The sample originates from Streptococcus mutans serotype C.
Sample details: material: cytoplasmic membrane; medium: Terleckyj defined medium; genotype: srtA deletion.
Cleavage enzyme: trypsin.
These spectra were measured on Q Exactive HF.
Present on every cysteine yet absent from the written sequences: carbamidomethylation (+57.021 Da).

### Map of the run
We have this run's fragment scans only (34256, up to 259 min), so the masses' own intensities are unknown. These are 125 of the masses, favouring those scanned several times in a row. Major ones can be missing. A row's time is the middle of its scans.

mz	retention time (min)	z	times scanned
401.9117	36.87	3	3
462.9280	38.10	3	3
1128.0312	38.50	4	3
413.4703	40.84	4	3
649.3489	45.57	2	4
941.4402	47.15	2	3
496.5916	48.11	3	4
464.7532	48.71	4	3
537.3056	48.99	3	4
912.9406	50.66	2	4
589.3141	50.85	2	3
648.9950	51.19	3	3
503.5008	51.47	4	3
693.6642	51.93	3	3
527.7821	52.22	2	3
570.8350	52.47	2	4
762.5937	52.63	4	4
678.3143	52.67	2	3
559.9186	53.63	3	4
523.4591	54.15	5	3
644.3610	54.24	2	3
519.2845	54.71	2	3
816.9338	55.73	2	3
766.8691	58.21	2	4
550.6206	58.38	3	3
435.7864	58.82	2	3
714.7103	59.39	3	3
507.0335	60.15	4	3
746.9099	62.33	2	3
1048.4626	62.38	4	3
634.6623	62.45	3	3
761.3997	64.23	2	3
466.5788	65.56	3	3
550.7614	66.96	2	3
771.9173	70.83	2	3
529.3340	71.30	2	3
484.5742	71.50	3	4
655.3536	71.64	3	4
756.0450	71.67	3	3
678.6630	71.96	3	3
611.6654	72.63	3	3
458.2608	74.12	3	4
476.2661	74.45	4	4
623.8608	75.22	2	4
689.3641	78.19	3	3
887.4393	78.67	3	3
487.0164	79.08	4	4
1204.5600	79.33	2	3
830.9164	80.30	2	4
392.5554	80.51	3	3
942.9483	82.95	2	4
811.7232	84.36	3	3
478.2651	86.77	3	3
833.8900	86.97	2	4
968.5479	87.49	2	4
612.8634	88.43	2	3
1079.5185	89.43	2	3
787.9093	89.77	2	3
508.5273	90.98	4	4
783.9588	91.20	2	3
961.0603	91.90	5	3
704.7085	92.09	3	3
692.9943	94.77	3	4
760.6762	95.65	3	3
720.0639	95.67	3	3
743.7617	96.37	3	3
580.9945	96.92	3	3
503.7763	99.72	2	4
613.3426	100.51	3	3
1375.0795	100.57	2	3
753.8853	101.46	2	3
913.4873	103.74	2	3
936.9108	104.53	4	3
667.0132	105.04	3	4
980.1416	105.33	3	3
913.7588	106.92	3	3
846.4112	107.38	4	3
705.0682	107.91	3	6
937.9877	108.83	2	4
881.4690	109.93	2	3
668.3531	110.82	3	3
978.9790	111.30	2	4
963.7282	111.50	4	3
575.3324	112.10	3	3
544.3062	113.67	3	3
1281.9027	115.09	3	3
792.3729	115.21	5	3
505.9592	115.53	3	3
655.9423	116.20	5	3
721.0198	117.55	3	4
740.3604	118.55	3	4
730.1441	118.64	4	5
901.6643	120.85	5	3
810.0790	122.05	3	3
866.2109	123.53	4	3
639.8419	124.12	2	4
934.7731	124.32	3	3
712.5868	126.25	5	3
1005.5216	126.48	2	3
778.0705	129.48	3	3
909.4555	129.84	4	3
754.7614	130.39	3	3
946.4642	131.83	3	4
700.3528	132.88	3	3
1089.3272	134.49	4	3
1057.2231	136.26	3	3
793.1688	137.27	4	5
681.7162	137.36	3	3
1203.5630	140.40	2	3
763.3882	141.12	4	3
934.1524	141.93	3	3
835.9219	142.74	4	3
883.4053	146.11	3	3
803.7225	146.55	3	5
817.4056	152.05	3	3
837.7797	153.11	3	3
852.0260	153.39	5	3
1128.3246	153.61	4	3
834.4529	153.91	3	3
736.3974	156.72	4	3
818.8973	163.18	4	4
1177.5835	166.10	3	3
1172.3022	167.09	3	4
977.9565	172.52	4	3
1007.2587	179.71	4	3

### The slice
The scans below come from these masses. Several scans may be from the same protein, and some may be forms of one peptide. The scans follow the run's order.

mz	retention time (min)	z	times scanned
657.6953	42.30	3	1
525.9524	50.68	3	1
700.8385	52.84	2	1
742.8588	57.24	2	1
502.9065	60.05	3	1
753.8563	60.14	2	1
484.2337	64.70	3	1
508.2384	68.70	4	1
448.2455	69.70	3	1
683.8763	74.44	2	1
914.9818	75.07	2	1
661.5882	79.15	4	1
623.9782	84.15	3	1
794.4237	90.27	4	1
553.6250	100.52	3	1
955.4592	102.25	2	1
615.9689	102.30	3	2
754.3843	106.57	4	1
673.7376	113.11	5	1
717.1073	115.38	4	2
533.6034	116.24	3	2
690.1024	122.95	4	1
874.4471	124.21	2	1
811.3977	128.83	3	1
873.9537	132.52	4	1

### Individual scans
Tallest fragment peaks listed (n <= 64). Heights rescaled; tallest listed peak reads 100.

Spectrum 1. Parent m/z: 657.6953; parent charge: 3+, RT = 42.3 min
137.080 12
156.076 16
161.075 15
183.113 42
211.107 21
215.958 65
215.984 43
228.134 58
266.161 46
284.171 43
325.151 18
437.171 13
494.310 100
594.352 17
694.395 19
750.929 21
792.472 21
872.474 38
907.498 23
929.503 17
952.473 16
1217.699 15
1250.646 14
Putative peptide: NLEGYYFLQRLNTVLK (0.60); alternatively something unlisted (0.40)
Source protein: 1,4-alpha-glucan branching enzyme GlgB (glgB, Q8DT52), if the peptide is right
Fragment assignments: b(2)-NH3 (211.11) | b(2) (228.13) | y(14)++ (872.47)

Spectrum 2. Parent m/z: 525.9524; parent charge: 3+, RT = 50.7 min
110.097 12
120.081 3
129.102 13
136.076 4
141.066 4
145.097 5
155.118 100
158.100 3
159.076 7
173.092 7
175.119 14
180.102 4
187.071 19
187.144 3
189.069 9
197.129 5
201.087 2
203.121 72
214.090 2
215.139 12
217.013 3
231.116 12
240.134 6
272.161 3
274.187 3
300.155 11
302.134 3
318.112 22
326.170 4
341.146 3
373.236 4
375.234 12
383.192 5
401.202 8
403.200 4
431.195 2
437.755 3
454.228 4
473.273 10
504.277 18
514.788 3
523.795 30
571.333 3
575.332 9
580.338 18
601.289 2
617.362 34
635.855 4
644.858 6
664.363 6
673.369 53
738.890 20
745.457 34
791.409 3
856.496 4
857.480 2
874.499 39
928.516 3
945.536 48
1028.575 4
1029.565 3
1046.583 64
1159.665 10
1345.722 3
Putative peptide: VMGEITAEKLETVR (0.99)
Source protein: GMP synthase [glutamine-hydrolyzing] (guaA, Q8DU81)
Fragment assignments: int. TA-CO (145.10) | int. GE-CO (159.08) | int. TA (173.09) | y(1) (175.12) | int. GE (187.07) | int. IT-CO (187.14) | int. MG (189.07) | int. IT-H2O (197.13) | int. AE (201.09) | a(2) (203.12) | int. IT (215.14) | b(2) (231.12) | y(2) (274.19) | int. GEI (300.16) | int. TAE (302.13) | int. MGE (318.11) | y(6)++ (373.24) | y(3) (375.23) | int. GEIT (401.20) | int. MGEI (431.20) | y(7)++ (437.76) | y(8)++ (473.27) | y(4) (504.28) | y(9)-H2O++ (514.79) | y(9)++ (523.80) | y(10)-H2O++ (571.33) | y(10)++ (580.34) | y(5) (617.36) | y(11)-H2O++ (635.86) | y(11)++ (644.86) | y(12)-H2O++ (664.36) | y(12)++ (673.37) | y(13)++ (738.89) | y(6) (745.46) | y(7)-H2O (856.50) | y(7)-NH3 (857.48) | y(7) (874.50) | y(8)-NH3 (928.52) | y(8) (945.54) | y(9)-H2O (1028.58) | y(9)-NH3 (1029.57) | y(9) (1046.58) | y(10) (1159.67) | y(12) (1345.72)

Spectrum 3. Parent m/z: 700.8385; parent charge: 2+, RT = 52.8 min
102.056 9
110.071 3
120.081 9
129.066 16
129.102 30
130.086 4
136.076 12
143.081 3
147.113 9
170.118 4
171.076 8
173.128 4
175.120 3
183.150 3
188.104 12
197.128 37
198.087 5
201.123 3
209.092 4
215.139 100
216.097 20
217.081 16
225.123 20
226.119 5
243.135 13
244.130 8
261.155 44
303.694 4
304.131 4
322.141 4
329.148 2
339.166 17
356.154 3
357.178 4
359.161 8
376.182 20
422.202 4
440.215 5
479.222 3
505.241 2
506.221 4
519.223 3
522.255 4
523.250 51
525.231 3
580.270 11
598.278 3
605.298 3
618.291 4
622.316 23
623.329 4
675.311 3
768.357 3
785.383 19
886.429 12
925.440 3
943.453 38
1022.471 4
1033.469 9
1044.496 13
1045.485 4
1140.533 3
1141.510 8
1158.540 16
Putative peptide: EINTGTYVFDNK (0.99)
Source protein: Bifunctional protein GlmU (glmU, Q8DSX2)
Fragment assignments: a(1) (102.06) | immonium F (120.08) | y(1)-H2O (129.10) | y(1)-NH3 (130.09) | immonium Y (136.08) | y(1) (147.11) | int. NT-CO (188.10) | int. NT-H2O (198.09) | a(2) (215.14) | int. NT (216.10) | b(2)-H2O (225.12) | b(2) (243.14) | y(2)-NH3 (244.13) | y(2) (261.16) | int. GTY-H2O (304.13) | int. GTY (322.14) | b(3)-H2O (339.17) | b(3) (357.18) | y(3) (376.18) | b(4)-H2O (440.22) | y(4)-H2O (505.24) | y(4)-NH3 (506.22) | y(4) (523.25) | int. YVFD (525.23) | b(6)-H2O (598.28) | y(5)-NH3 (605.30) | y(5) (622.32) | y(6)-NH3 (768.36) | y(6) (785.38) | y(7) (886.43) | y(8)-H2O (925.44) | y(8) (943.45) | y(9) (1044.50) | y(10)-NH3 (1141.51) | y(10) (1158.54)

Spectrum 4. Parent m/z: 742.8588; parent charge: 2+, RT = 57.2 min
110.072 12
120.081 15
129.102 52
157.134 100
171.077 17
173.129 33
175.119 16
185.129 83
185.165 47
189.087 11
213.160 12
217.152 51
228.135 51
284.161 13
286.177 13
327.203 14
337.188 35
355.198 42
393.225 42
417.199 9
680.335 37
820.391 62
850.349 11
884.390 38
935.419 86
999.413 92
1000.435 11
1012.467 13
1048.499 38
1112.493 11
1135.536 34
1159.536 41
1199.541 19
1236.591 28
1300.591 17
Putative peptide: AITSIDGM[Oxidation]TADFAR (0.99)
Source protein: GMP synthase [glutamine-hydrolyzing] (guaA, Q8DU81)
Fragment assignments: immonium F (120.08) | a(2) (157.13) | int. TS-H2O (171.08) | y(1) (175.12) | b(2) (185.13) | int. TS (189.09) | b(3) (286.18) | b(4)-H2O (355.20) | y(3) (393.23) | int. TSID (417.20) | y(6) (680.34) | y(8)-CH4SO (820.39) | y(8) (884.39) | y(9)-CH4SO (935.42) | y(9) (999.41) | y(10) (1112.49) | y(11)-CH4SO (1135.54) | y(11) (1199.54) | y(12)-CH4SO (1236.59) | y(12) (1300.59)

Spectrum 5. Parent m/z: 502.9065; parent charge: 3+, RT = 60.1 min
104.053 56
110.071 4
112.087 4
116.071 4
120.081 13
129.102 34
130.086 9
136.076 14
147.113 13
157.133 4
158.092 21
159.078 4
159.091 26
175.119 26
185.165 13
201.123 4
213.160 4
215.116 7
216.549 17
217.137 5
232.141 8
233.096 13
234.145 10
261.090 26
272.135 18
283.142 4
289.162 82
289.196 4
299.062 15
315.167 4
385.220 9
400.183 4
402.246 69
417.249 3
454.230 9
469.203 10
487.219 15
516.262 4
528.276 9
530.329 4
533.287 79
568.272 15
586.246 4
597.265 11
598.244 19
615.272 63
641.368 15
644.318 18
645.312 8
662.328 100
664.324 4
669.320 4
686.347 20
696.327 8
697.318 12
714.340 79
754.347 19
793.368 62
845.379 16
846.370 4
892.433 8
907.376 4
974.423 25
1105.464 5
Putative peptide: KGEGDQVMEMLGGR (0.99)
Source protein: GMP synthase [glutamine-hydrolyzing] (guaA, Q8DU81)
Fragment assignments: immonium M (104.05) | immonium R-NH3 (112.09) | y(1)-NH3 (158.09) | y(1) (175.12) | y(2)-NH3 (215.12) | y(2) (232.14) | int. ME-CO (233.10) | int. ME (261.09) | y(3)-NH3 (272.14) | y(3) (289.16) | b(3) (315.17) | y(4)-NH3 (385.22) | int. GDQV (400.18) | y(4) (402.25) | b(5)-H2O (469.20) | b(5) (487.22) | y(5)-NH3 (516.26) | y(5) (533.29) | b(6)-H2O (597.27) | b(6)-NH3 (598.24) | b(6) (615.27) | y(6)-H2O (644.32) | y(6) (662.33) | a(7) (686.35) | b(7)-H2O (696.33) | b(7)-NH3 (697.32) | b(7) (714.34) | y(7) (793.37) | b(8) (845.38) | y(8) (892.43) | b(9) (974.42) | b(10) (1105.46)

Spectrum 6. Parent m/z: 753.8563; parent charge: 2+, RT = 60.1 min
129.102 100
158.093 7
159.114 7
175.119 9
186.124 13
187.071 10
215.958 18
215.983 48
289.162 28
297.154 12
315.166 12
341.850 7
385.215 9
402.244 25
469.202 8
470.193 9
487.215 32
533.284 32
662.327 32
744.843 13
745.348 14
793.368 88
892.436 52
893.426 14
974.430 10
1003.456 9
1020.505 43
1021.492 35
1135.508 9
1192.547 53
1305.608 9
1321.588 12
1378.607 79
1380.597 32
The same neutral mass as scan 5, in a different charge state and at about the same time. Recurring here: scan 5's b(9), y(1), y(3), y(4), y(5), y(6), y(7) and y(8).
Putative peptide: KGEGDQVMEMLGGR (0.99)
Source protein: GMP synthase [glutamine-hydrolyzing] (guaA, Q8DU81)
Fragment assignments: y(1)-NH3 (158.09) | y(1) (175.12) | b(2) (186.12) | int. GE (187.07) | y(3) (289.16) | b(3)-H2O (297.15) | b(3) (315.17) | y(4)-NH3 (385.22) | y(4) (402.24) | b(5)-H2O (469.20) | b(5)-NH3 (470.19) | b(5) (487.22) | y(5) (533.28) | y(6) (662.33) | prec-H2O++ (744.84) | prec-NH3++ (745.35) | y(7) (793.37) | y(8) (892.44) | b(9) (974.43) | y(9) (1020.51) | y(11) (1192.55) | y(12) (1321.59) | y(13) (1378.61)

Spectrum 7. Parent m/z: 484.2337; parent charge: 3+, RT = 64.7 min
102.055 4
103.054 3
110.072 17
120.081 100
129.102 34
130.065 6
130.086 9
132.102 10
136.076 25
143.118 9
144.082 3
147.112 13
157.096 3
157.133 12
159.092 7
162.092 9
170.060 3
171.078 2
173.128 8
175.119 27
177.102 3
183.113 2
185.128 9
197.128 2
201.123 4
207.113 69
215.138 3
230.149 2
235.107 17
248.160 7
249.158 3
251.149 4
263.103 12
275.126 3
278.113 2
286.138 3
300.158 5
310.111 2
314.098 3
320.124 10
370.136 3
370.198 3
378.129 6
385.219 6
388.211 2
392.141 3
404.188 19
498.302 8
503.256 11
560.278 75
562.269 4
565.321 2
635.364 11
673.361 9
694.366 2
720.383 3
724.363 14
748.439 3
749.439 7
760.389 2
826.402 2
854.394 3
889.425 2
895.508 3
Putative peptide: LADFDESLGVNDR (0.99)
Source protein: Bifunctional protein GlmU (glmU, Q8DSX2)
Fragment assignments: immonium E (102.06) | immonium F (120.08) | int. GV-CO (129.10) | int. GV (157.10) | a(2) (157.13) | int. SL-CO (173.13) | y(1) (175.12) | int. SL-H2O (183.11) | b(2) (185.13) | int. SL (201.12) | int. DF-CO (235.11) | int. DF (263.10) | b(3) (300.16) | int. DFD (378.13) | y(3) (404.19) | y(4) (503.26) | y(5) (560.28) | y(6) (673.36) | y(7) (760.39)

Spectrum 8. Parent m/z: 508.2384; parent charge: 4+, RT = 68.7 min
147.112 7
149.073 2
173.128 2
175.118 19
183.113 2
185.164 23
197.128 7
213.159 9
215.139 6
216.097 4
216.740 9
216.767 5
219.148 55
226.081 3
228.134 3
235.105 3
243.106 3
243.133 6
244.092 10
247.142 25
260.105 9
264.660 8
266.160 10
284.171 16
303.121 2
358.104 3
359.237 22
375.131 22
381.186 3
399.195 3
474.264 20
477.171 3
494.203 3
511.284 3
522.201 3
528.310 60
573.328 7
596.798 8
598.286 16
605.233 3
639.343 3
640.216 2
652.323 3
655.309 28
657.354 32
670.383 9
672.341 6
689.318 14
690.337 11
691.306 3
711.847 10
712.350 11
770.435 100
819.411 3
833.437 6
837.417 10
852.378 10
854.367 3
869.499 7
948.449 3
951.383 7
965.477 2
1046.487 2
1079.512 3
Putative peptide: MQDFTSQLNQFYKDHK (0.90)
Source protein: 1,4-alpha-glucan branching enzyme GlgB (glgB, Q8DT52)
Fragment assignments: y(1) (147.11) | b(2) (260.11) | y(2)-H2O (266.16) | y(2) (284.17) | b(3)-NH3 (358.10) | b(3) (375.13) | y(3)-H2O (381.19) | y(3) (399.20) | a(4) (494.20) | b(4) (522.20) | y(9)++ (596.80) | b(5)-H2O (605.23) | y(10)-NH3++ (652.32) | y(5)-H2O (672.34) | y(6)-H2O (819.41) | y(6) (837.42) | y(7)-NH3 (948.45) | y(7) (965.48) | y(8) (1079.51)

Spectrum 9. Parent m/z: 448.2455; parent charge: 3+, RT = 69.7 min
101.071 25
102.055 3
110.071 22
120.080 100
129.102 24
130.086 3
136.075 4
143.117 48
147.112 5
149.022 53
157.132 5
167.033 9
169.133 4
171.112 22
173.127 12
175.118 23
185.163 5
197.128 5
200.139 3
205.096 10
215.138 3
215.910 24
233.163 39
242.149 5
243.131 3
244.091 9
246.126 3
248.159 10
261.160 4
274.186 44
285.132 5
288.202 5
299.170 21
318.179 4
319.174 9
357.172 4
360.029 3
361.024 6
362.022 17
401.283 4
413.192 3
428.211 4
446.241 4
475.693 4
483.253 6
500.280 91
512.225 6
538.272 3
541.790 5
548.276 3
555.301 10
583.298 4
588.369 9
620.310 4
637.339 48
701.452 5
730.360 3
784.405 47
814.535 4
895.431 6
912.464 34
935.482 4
Putative peptide: IFGIQFHPEVR (0.99)
Source protein: GMP synthase [glutamine-hydrolyzing] (guaA, Q8DU81)
Fragment assignments: immonium Q (101.07) | immonium E (102.06) | immonium H (110.07) | immonium F (120.08) | int. GI-CO (143.12) | int. GI (171.11) | y(1) (175.12) | int. FG (205.10) | a(2) (233.16) | int. IQ (242.15) | b(2) (261.16) | y(2) (274.19) | int. FH (285.13) | int. GIQ (299.17) | b(3) (318.18) | y(5)++ (319.17) | int. QFH (413.19) | int. FGIQ (446.24) | y(4)-NH3 (483.25) | y(4) (500.28) | y(9)++ (541.79) | y(5)-NH3 (620.31) | y(5) (637.34) | y(6) (784.41) | y(7)-NH3 (895.43) | y(7) (912.46)

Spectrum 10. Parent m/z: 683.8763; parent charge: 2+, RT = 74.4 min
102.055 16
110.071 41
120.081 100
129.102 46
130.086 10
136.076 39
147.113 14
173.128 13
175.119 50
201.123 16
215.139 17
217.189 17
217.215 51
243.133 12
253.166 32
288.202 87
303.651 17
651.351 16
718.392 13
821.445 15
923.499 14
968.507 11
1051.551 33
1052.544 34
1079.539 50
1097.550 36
Putative peptide: IREFGIFSELR (0.99)
Source protein: GMP synthase [glutamine-hydrolyzing] (guaA, Q8DU81)
Fragment assignments: immonium E (102.06) | immonium F (120.08) | y(1) (175.12) | int. EL-CO (215.14) | int. EL (243.13) | b(2)-NH3 (253.17) | y(2) (288.20) | y(5) (651.35) | y(7) (821.45) | y(8) (968.51) | a(9) (1051.55) | b(9) (1079.54) | y(9) (1097.55)

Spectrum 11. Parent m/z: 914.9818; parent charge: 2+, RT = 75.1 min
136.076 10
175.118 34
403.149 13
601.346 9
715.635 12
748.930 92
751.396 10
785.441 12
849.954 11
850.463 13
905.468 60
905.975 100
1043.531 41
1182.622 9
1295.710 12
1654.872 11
Putative peptide: ESDAILREEIAAAGLNR isolated at M+1 (0.90)
Source protein: GMP synthase [glutamine-hydrolyzing] (guaA, Q8DU81)
Fragment assignments: y(1) (175.12) | b(4) (403.15) | y(6) (601.35) | y(14)++ (748.93) | y(16)++ (849.95) | y(16)++ isotope (850.46) | prec-H2O++ (905.47) | prec-NH3++ (905.98) | y(10) (1043.53) | y(11)-NH3 (1182.62) | y(12)-NH3 (1295.71)

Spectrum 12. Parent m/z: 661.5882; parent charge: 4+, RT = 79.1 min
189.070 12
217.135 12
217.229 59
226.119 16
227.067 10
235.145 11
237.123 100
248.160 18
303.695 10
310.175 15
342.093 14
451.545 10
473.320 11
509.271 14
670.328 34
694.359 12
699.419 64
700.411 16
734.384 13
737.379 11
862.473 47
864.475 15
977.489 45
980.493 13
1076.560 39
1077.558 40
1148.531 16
Putative peptide: unknown

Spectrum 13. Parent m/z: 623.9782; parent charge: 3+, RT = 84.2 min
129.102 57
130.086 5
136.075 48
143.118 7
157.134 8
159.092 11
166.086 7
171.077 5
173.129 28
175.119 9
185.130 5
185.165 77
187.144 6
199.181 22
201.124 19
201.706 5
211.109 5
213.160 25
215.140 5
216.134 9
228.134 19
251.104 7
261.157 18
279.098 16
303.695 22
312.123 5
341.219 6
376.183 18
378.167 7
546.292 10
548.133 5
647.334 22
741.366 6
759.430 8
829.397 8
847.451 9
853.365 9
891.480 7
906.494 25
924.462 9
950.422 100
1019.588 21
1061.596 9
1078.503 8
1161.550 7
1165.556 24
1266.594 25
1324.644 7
Putative peptide: IVYDITSKPPATVEWE + a sodium ion in place of a proton (+21.982 Da) (site open) (0.40); alternatively something unlisted (0.60)
Source protein: GMP synthase [glutamine-hydrolyzing] (guaA, Q8DU81), if the peptide is right
Fragment assignments: immonium Y (136.08) | immonium W (159.09) | int. TV-CO (173.13) | a(2) (185.17) | int. IT-CO (187.14) | int. TV (201.12) | b(2) (213.16) | int. IT (215.14) | int. SK (216.13) | int. YD-CO (251.10) | int. YD (279.10) | int. VYD (378.17) | y(14)++ (829.40) | y(7) (853.37) | y(8) (950.42) | y(9) (1078.50) | y(10) (1165.56) | y(11) (1266.59)

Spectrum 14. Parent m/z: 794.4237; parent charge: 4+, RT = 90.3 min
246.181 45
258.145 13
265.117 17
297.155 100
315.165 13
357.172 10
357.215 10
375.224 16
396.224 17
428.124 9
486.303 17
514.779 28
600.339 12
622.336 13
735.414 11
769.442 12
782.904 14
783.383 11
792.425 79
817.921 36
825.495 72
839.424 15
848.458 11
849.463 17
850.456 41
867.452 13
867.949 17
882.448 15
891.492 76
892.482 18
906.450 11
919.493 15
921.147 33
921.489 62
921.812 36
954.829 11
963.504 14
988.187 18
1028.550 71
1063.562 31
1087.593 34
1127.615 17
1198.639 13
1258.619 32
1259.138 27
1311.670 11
Putative peptide: NVTVGPYAHLRPNSVLEEAVHVGNFVEVK (0.90)
Source protein: Bifunctional protein GlmU (glmU, Q8DSX2)
Fragment assignments: y(2) (246.18) | int. TVG (258.15) | b(3)-H2O (297.16) | b(3) (315.17) | y(3)-H2O (357.22) | y(3) (375.22) | b(4)-H2O (396.22) | y(9)++ (514.78) | y(7) (792.43) | y(8) (891.49) | y(25)+++ (921.15) | y(25)+++ isotope (921.49) | y(9) (1028.55) | y(10) (1127.62)

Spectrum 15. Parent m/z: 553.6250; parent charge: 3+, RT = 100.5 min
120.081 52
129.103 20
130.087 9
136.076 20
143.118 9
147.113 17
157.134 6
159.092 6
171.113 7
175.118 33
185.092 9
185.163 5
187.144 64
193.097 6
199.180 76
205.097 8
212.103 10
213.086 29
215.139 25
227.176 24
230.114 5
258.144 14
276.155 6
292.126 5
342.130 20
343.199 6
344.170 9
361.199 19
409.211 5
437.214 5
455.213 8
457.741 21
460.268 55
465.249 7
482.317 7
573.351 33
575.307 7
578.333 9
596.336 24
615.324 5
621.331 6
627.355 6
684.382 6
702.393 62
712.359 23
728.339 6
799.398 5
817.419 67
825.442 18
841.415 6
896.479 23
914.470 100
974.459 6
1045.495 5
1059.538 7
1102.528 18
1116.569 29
Putative peptide: TLGTALGMPDEIVWR (0.99)
Source protein: GMP synthase [glutamine-hydrolyzing] (guaA, Q8DU81)
Fragment assignments: int. LG-CO (143.12) | immonium W (159.09) | int. LG (171.11) | y(1) (175.12) | int. PD-CO (185.09) | a(2) (187.14) | int. GTA-H2O (212.10) | int. PD (213.09) | b(2) (215.14) | int. GTA (230.11) | int. PDE (342.13) | int. LGTA (343.20) | y(2)-NH3 (344.17) | y(2) (361.20) | y(6)++ (409.21) | int. PDEI (455.21) | y(7)++ (457.74) | y(3) (460.27) | y(4) (573.35) | b(7)-H2O (596.34) | y(5)-H2O (684.38) | y(5) (702.39) | y(6)-H2O (799.40) | y(6) (817.42) | y(7) (914.47) | y(9) (1102.53)
Further peaks fit a co-eluting peptide: LIFGIGYALHDAIEK, charge 3, m/z 553.98; its peaks: y(1) (147.11) | b(2) (227.18) | y(2) (276.16) | y(6) (712.36) | y(7) (825.44) | y(8) (896.48) | y(10) (1116.57)

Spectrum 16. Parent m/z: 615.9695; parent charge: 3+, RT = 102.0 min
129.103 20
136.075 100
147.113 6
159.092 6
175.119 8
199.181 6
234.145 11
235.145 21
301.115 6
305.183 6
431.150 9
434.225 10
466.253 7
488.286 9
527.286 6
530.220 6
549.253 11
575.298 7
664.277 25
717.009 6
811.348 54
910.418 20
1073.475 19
Putative peptide: IIGNEFVYVFDDEASK (0.99)
Source protein: GMP synthase [glutamine-hydrolyzing] (guaA, Q8DU81)
Fragment assignments: y(1)-H2O (129.10) | immonium Y (136.08) | y(1) (147.11) | a(2) (199.18) | y(2) (234.15) | int. GNE (301.12) | y(3) (305.18) | y(4) (434.23) | b(5) (527.29) | y(5) (549.25) | y(6) (664.28) | y(7) (811.35) | y(8) (910.42) | y(9) (1073.48)

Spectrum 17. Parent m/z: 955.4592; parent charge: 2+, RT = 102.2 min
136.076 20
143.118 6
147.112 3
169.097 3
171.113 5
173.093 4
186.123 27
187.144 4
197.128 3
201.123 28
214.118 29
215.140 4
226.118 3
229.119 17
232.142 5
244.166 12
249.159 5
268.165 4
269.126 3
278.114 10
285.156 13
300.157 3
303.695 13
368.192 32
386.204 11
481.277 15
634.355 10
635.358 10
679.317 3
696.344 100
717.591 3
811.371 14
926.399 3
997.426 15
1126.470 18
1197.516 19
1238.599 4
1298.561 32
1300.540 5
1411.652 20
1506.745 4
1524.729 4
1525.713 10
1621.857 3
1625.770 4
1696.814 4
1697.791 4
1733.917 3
Putative peptide: NVATILTAEADDPFGYGR (0.90)
Source protein: Bifunctional protein GlmU (glmU, Q8DSX2)
Fragment assignments: immonium Y (136.08) | int. VA-CO (143.12) | int. VA (171.11) | int. AT (173.09) | a(2) (186.12) | int. TI-CO (187.14) | int. TI-H2O (197.13) | b(2) (214.12) | int. TI (215.14) | y(2) (232.14) | int. GYG (278.11) | b(3) (285.16) | b(4)-H2O (368.19) | b(4) (386.20) | b(5)-H2O (481.28) | y(6)-NH3 (679.32) | y(6) (696.34) | y(7) (811.37) | y(8) (926.40) | y(9) (997.43) | y(10) (1126.47) | y(11) (1197.52) | y(12) (1298.56) | y(13) (1411.65) | y(14) (1524.73) | y(15) (1625.77) | y(16) (1696.81)

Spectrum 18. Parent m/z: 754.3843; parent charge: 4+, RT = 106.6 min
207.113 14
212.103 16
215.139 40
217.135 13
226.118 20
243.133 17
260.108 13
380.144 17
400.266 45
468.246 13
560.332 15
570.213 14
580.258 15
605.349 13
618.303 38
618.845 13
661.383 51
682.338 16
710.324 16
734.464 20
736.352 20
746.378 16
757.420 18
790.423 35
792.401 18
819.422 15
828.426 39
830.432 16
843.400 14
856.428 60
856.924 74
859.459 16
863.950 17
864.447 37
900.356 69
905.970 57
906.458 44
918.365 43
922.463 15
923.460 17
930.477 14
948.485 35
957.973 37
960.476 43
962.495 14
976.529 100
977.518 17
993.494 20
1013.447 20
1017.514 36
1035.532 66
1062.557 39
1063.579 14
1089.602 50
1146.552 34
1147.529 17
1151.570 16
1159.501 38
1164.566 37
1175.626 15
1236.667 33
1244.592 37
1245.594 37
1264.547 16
Putative peptide: QKGVDFLAQGTLYTDVIESGTETAQTIK isolated at M+1 (0.70); alternatively QKGVDFLAQ[Deamidated]GTLYTDVIESGTETAQTIK (0.15)
Source protein: GMP synthase [glutamine-hydrolyzing] (guaA, Q8DU81)
Fragment assignments for the leading candidate: int. YTD (380.14) | y(5) (560.33) | y(6) (661.38) | y(14)++ (746.38) | y(7) (790.42) | b(15)++ (819.42) | b(8) (859.46) | y(9)-H2O (930.48) | y(9) (948.49) | y(27)+++ (962.50) | y(10)-H2O (1017.51) | y(10) (1035.53) | y(11)-H2O (1146.55) | y(11)-NH3 (1147.53) | y(11) (1164.57)

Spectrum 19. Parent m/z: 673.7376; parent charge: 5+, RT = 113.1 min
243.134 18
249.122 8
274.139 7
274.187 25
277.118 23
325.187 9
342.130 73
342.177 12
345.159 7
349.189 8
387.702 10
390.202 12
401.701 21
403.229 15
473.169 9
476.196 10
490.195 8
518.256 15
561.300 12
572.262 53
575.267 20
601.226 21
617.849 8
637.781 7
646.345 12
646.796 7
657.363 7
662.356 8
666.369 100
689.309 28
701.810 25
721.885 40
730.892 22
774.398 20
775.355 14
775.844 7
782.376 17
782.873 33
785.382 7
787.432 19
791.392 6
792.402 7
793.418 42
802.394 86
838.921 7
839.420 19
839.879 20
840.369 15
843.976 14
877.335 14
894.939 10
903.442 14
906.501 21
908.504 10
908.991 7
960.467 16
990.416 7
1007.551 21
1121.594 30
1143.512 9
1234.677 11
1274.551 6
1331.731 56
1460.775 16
Putative peptide: SHHNVGGLPEDMQFELIEPLNTLFKDEVR (0.99)
Source protein: GMP synthase [glutamine-hydrolyzing] (guaA, Q8DU81)
Fragment assignments: int. EL (243.13) | int. FE-CO (249.12) | y(2) (274.19) | int. FE (277.12) | int. PLN (325.19) | int. PED (342.13) | b(7)++ (345.16) | int. FEL (390.20) | b(8)++ (401.70) | y(3) (403.23) | int. PEDM (473.17) | b(4) (476.20) | y(4) (518.26) | y(9)++ (561.30) | b(11)++ (572.26) | b(5) (575.27) | int. PEDMQ (601.23) | y(10)++ (617.85) | b(12)++ (637.78) | y(5) (646.35) | y(11)-H2O++ (657.36) | y(11)++ (666.37) | b(7) (689.31) | b(13)++ (701.81) | y(12)-H2O++ (721.89) | y(12)++ (730.89) | a(8) (774.40) | y(13)++ (787.43) | y(6) (793.42) | b(8) (802.39) | y(14)++ (843.98) | y(7) (906.50) | y(8) (1007.55) | y(9) (1121.59) | b(11) (1143.51) | y(10) (1234.68) | b(12) (1274.55) | y(11) (1331.73) | y(12) (1460.78)

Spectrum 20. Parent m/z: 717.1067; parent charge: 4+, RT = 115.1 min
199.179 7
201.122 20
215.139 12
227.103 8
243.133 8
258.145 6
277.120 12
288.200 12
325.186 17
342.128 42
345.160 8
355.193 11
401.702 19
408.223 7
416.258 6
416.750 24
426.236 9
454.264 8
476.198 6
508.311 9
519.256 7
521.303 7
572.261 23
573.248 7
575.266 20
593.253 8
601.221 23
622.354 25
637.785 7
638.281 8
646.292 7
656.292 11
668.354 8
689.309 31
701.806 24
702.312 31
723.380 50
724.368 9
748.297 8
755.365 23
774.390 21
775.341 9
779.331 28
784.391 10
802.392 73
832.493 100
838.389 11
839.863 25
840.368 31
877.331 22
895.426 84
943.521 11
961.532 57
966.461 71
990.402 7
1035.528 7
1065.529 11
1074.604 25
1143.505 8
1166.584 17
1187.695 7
Against scan 19, this peptide measures about 499.25 Da lighter. Recurring here: that scan's b(7), b(7)++, b(8), b(8)++, b(11), b(11)++, b(12)++ and b(13)++. Shifted by that mass, divided by the ion's charge: scan 19's y(9) to 622.35 (y(5) here), y(11) to 832.49 (y(7) here), y(11)++ to 416.75 (y(7)++ here), y(12) to 961.53 (y(8) here).
Putative peptide: SHHNVGGLPEDMQFELIEPLNTLFK (0.90)
Source protein: GMP synthase [glutamine-hydrolyzing] (guaA, Q8DU81)
Fragment assignments: int. TL (215.14) | int. PE (227.10) | int. EL (243.13) | int. FE (277.12) | int. PLN (325.19) | int. PED (342.13) | b(7)++ (345.16) | b(8)++ (401.70) | y(7)++ (416.75) | int. PLNT (426.24) | b(4) (476.20) | y(4) (508.31) | b(11)++ (572.26) | b(5) (575.27) | y(5) (622.35) | b(12)++ (637.79) | b(12)++ isotope (638.28) | b(7) (689.31) | b(13)++ (701.81) | b(13)++ isotope (702.31) | int. PEDMQF (748.30) | b(14)++ (775.34) | b(8)-H2O (784.39) | b(8) (802.39) | y(7) (832.49) | b(15)++ (839.86) | b(15)++ isotope (840.37) | y(8)-H2O (943.52) | y(8) (961.53) | y(9) (1074.60) | b(11) (1143.51) | y(10) (1187.70)

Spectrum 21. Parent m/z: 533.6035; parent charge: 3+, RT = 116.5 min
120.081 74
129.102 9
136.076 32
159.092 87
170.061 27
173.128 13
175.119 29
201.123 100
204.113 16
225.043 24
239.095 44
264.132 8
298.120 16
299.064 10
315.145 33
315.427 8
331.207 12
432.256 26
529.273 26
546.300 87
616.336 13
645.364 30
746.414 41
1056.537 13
Putative peptide: DIWQYFTVNTGVR (0.99)
Source protein: GMP synthase [glutamine-hydrolyzing] (guaA, Q8DU81)
Fragment assignments: immonium F (120.08) | immonium Y (136.08) | immonium W (159.09) | y(1) (175.12) | a(2) (201.12) | int. WQ (315.15) | y(3) (331.21) | y(4) (432.26) | y(5)-NH3 (529.27) | y(5) (546.30) | y(6) (645.36) | y(7) (746.41) | y(9) (1056.54)

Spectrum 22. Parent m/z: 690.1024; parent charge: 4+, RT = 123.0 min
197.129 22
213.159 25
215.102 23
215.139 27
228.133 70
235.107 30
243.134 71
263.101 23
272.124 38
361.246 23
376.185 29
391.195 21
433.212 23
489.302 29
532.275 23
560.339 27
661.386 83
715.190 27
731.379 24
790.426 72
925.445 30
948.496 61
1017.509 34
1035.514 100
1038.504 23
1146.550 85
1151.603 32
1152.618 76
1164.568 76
Putative peptide: GVDFLAQGTLYTDVIESGTETAQTIK (0.90)
Source protein: GMP synthase [glutamine-hydrolyzing] (guaA, Q8DU81)
Fragment assignments: int. TL-H2O (197.13) | int. VI (213.16) | int. VD (215.10) | int. TL (215.14) | int. DF-CO (235.11) | int. IE (243.13) | int. DF (263.10) | b(3) (272.12) | y(3) (361.25) | int. DFL (376.19) | y(4) (489.30) | b(5) (532.28) | y(5) (560.34) | y(6) (661.39) | b(7) (731.38) | y(7) (790.43) | y(9) (948.50) | y(10)-H2O (1017.51) | y(10) (1035.51) | y(11)-H2O (1146.55) | y(11) (1164.57)

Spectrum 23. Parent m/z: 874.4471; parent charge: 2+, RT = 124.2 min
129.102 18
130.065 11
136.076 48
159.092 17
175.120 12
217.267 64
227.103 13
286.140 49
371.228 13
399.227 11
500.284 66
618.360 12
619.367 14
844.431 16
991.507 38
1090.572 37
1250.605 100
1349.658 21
Putative peptide: GDLLVCVFNMVPVER (0.99)
Source protein: 1,4-alpha-glucan branching enzyme GlgB (glgB, Q8DT52)
Fragment assignments: y(1) (175.12) | b(3) (286.14) | a(4) (371.23) | b(4) (399.23) | y(4) (500.28) | y(7) (844.43) | y(8) (991.51) | y(9) (1090.57) | y(10) (1250.61) | y(11) (1349.66)

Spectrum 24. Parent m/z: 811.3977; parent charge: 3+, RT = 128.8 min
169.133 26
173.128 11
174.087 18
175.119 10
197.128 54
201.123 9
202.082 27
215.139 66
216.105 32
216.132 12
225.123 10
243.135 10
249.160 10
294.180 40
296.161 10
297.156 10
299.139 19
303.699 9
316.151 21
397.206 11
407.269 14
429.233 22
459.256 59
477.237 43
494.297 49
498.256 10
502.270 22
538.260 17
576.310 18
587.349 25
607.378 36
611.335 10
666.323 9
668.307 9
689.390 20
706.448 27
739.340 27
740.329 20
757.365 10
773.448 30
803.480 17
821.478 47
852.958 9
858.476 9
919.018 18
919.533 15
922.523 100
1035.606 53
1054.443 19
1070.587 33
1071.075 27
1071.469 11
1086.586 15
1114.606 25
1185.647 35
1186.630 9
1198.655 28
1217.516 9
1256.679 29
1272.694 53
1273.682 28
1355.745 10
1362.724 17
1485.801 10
Putative peptide: EINTNNAQGEYYLTDVISIFK (0.90)
Source protein: Bifunctional protein GlmU (glmU, Q8DSX2)
Fragment assignments: a(2) (215.14) | b(2)-H2O (225.12) | b(2) (243.14) | y(2) (294.18) | int. TDV (316.15) | y(3) (407.27) | int. LTDV (429.23) | y(4) (494.30) | y(5) (607.38) | b(6)-H2O (668.31) | y(6) (706.45) | b(7)-H2O (739.34) | b(7)-NH3 (740.33) | y(7) (821.48) | y(8) (922.52) | y(9) (1035.61) | b(10)-NH3 (1054.44) | b(10) (1071.47) | y(10) (1198.66) | b(11)-NH3 (1217.52)

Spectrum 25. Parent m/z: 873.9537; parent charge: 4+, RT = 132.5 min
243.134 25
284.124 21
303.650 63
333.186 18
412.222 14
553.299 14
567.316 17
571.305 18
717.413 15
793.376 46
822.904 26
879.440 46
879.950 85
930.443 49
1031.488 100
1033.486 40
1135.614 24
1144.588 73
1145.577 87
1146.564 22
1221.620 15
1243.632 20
Putative peptide: IETGAVLTNGTYIVDSVIGENTVITHSMIEASR isolated at M+2 (0.70); alternatively IETGAVLTN[Deamidated]GTYIVDSVIGENTVITHSMIEASR isolated at M+1 (0.15)
Source protein: Bifunctional protein GlmU (glmU, Q8DSX2)
Fragment assignments for the leading candidate: b(2) (243.13) | y(3) (333.19) | b(6)-H2O (553.30) | b(6) (571.31) | y(7) (793.38) | y(15)++ (822.90) | y(16)++ (879.44) | y(8) (930.44) | y(9) (1031.49) | y(10) (1144.59) | y(11) (1243.63)

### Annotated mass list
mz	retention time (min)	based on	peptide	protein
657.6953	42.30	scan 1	NLEGYYFLQRLNTVLK (uncertain)	glgB, if the peptide is right
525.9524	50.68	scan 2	VMGEITAEKLETVR	guaA
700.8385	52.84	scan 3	EINTGTYVFDNK	glmU
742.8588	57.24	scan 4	AITSIDGM[Oxidation]TADFAR	guaA
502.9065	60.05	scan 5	KGEGDQVMEMLGGR	guaA
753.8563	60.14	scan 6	KGEGDQVMEMLGGR	guaA
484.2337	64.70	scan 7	LADFDESLGVNDR	glmU
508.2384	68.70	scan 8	MQDFTSQLNQFYKDHK	glgB
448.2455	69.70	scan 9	IFGIQFHPEVR	guaA
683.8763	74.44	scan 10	IREFGIFSELR	guaA
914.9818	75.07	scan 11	ESDAILREEIAAAGLNR isolated at M+1	guaA
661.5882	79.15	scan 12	unlabelled	-
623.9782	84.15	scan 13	IVYDITSKPPATVEWE with a sodium ion in place of a proton (+21.982 Da) (unlocalised) (only a guess)	guaA, if the peptide is right
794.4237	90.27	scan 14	NVTVGPYAHLRPNSVLEEAVHVGNFVEVK	glmU
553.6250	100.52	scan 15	TLGTALGMPDEIVWR	guaA
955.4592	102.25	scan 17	NVATILTAEADDPFGYGR	glmU
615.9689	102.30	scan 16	IIGNEFVYVFDDEASK	guaA
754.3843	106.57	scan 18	QKGVDFLAQGTLYTDVIESGTETAQTIK isolated at M+1 (uncertain)	guaA
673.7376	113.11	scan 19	SHHNVGGLPEDMQFELIEPLNTLFKDEVR	guaA
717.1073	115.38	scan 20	SHHNVGGLPEDMQFELIEPLNTLFK	guaA
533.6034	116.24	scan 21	DIWQYFTVNTGVR	guaA
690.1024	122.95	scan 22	GVDFLAQGTLYTDVIESGTETAQTIK	guaA
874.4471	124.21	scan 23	GDLLVCVFNMVPVER	glgB
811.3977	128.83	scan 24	EINTNNAQGEYYLTDVISIFK	glmU
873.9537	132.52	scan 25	IETGAVLTNGTYIVDSVIGENTVITHSMIEASR isolated at M+2 (uncertain)	glmU

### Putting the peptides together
- Scans 2, 4, 5, 6, 9, 10, 11, 15, 16, 18, 19, 20, 21 and 22: 13 peptides of GMP synthase [glutamine-hydrolyzing] (guaA, Q8DU81). These scans cover residues 27-37, 170-180, 262-275, 305-392, 404-447 and 466-479 of its 517 residues. Scan 13 may belong here too.
- Scans 3, 7, 14, 17, 24 and 25: 6 peptides of Bifunctional protein GlmU (glmU, Q8DSX2). These scans cover residues 123-140, 167-178, 186-206, 217-229, 286-318 and 322-350 of its 459 residues.
- Scans 8 and 23: 2 peptides of 1,4-alpha-glucan branching enzyme GlgB (glgB, Q8DT52). These scans cover residues 496-511 and 545-559 of its 628 residues. Scan 1 may belong here too.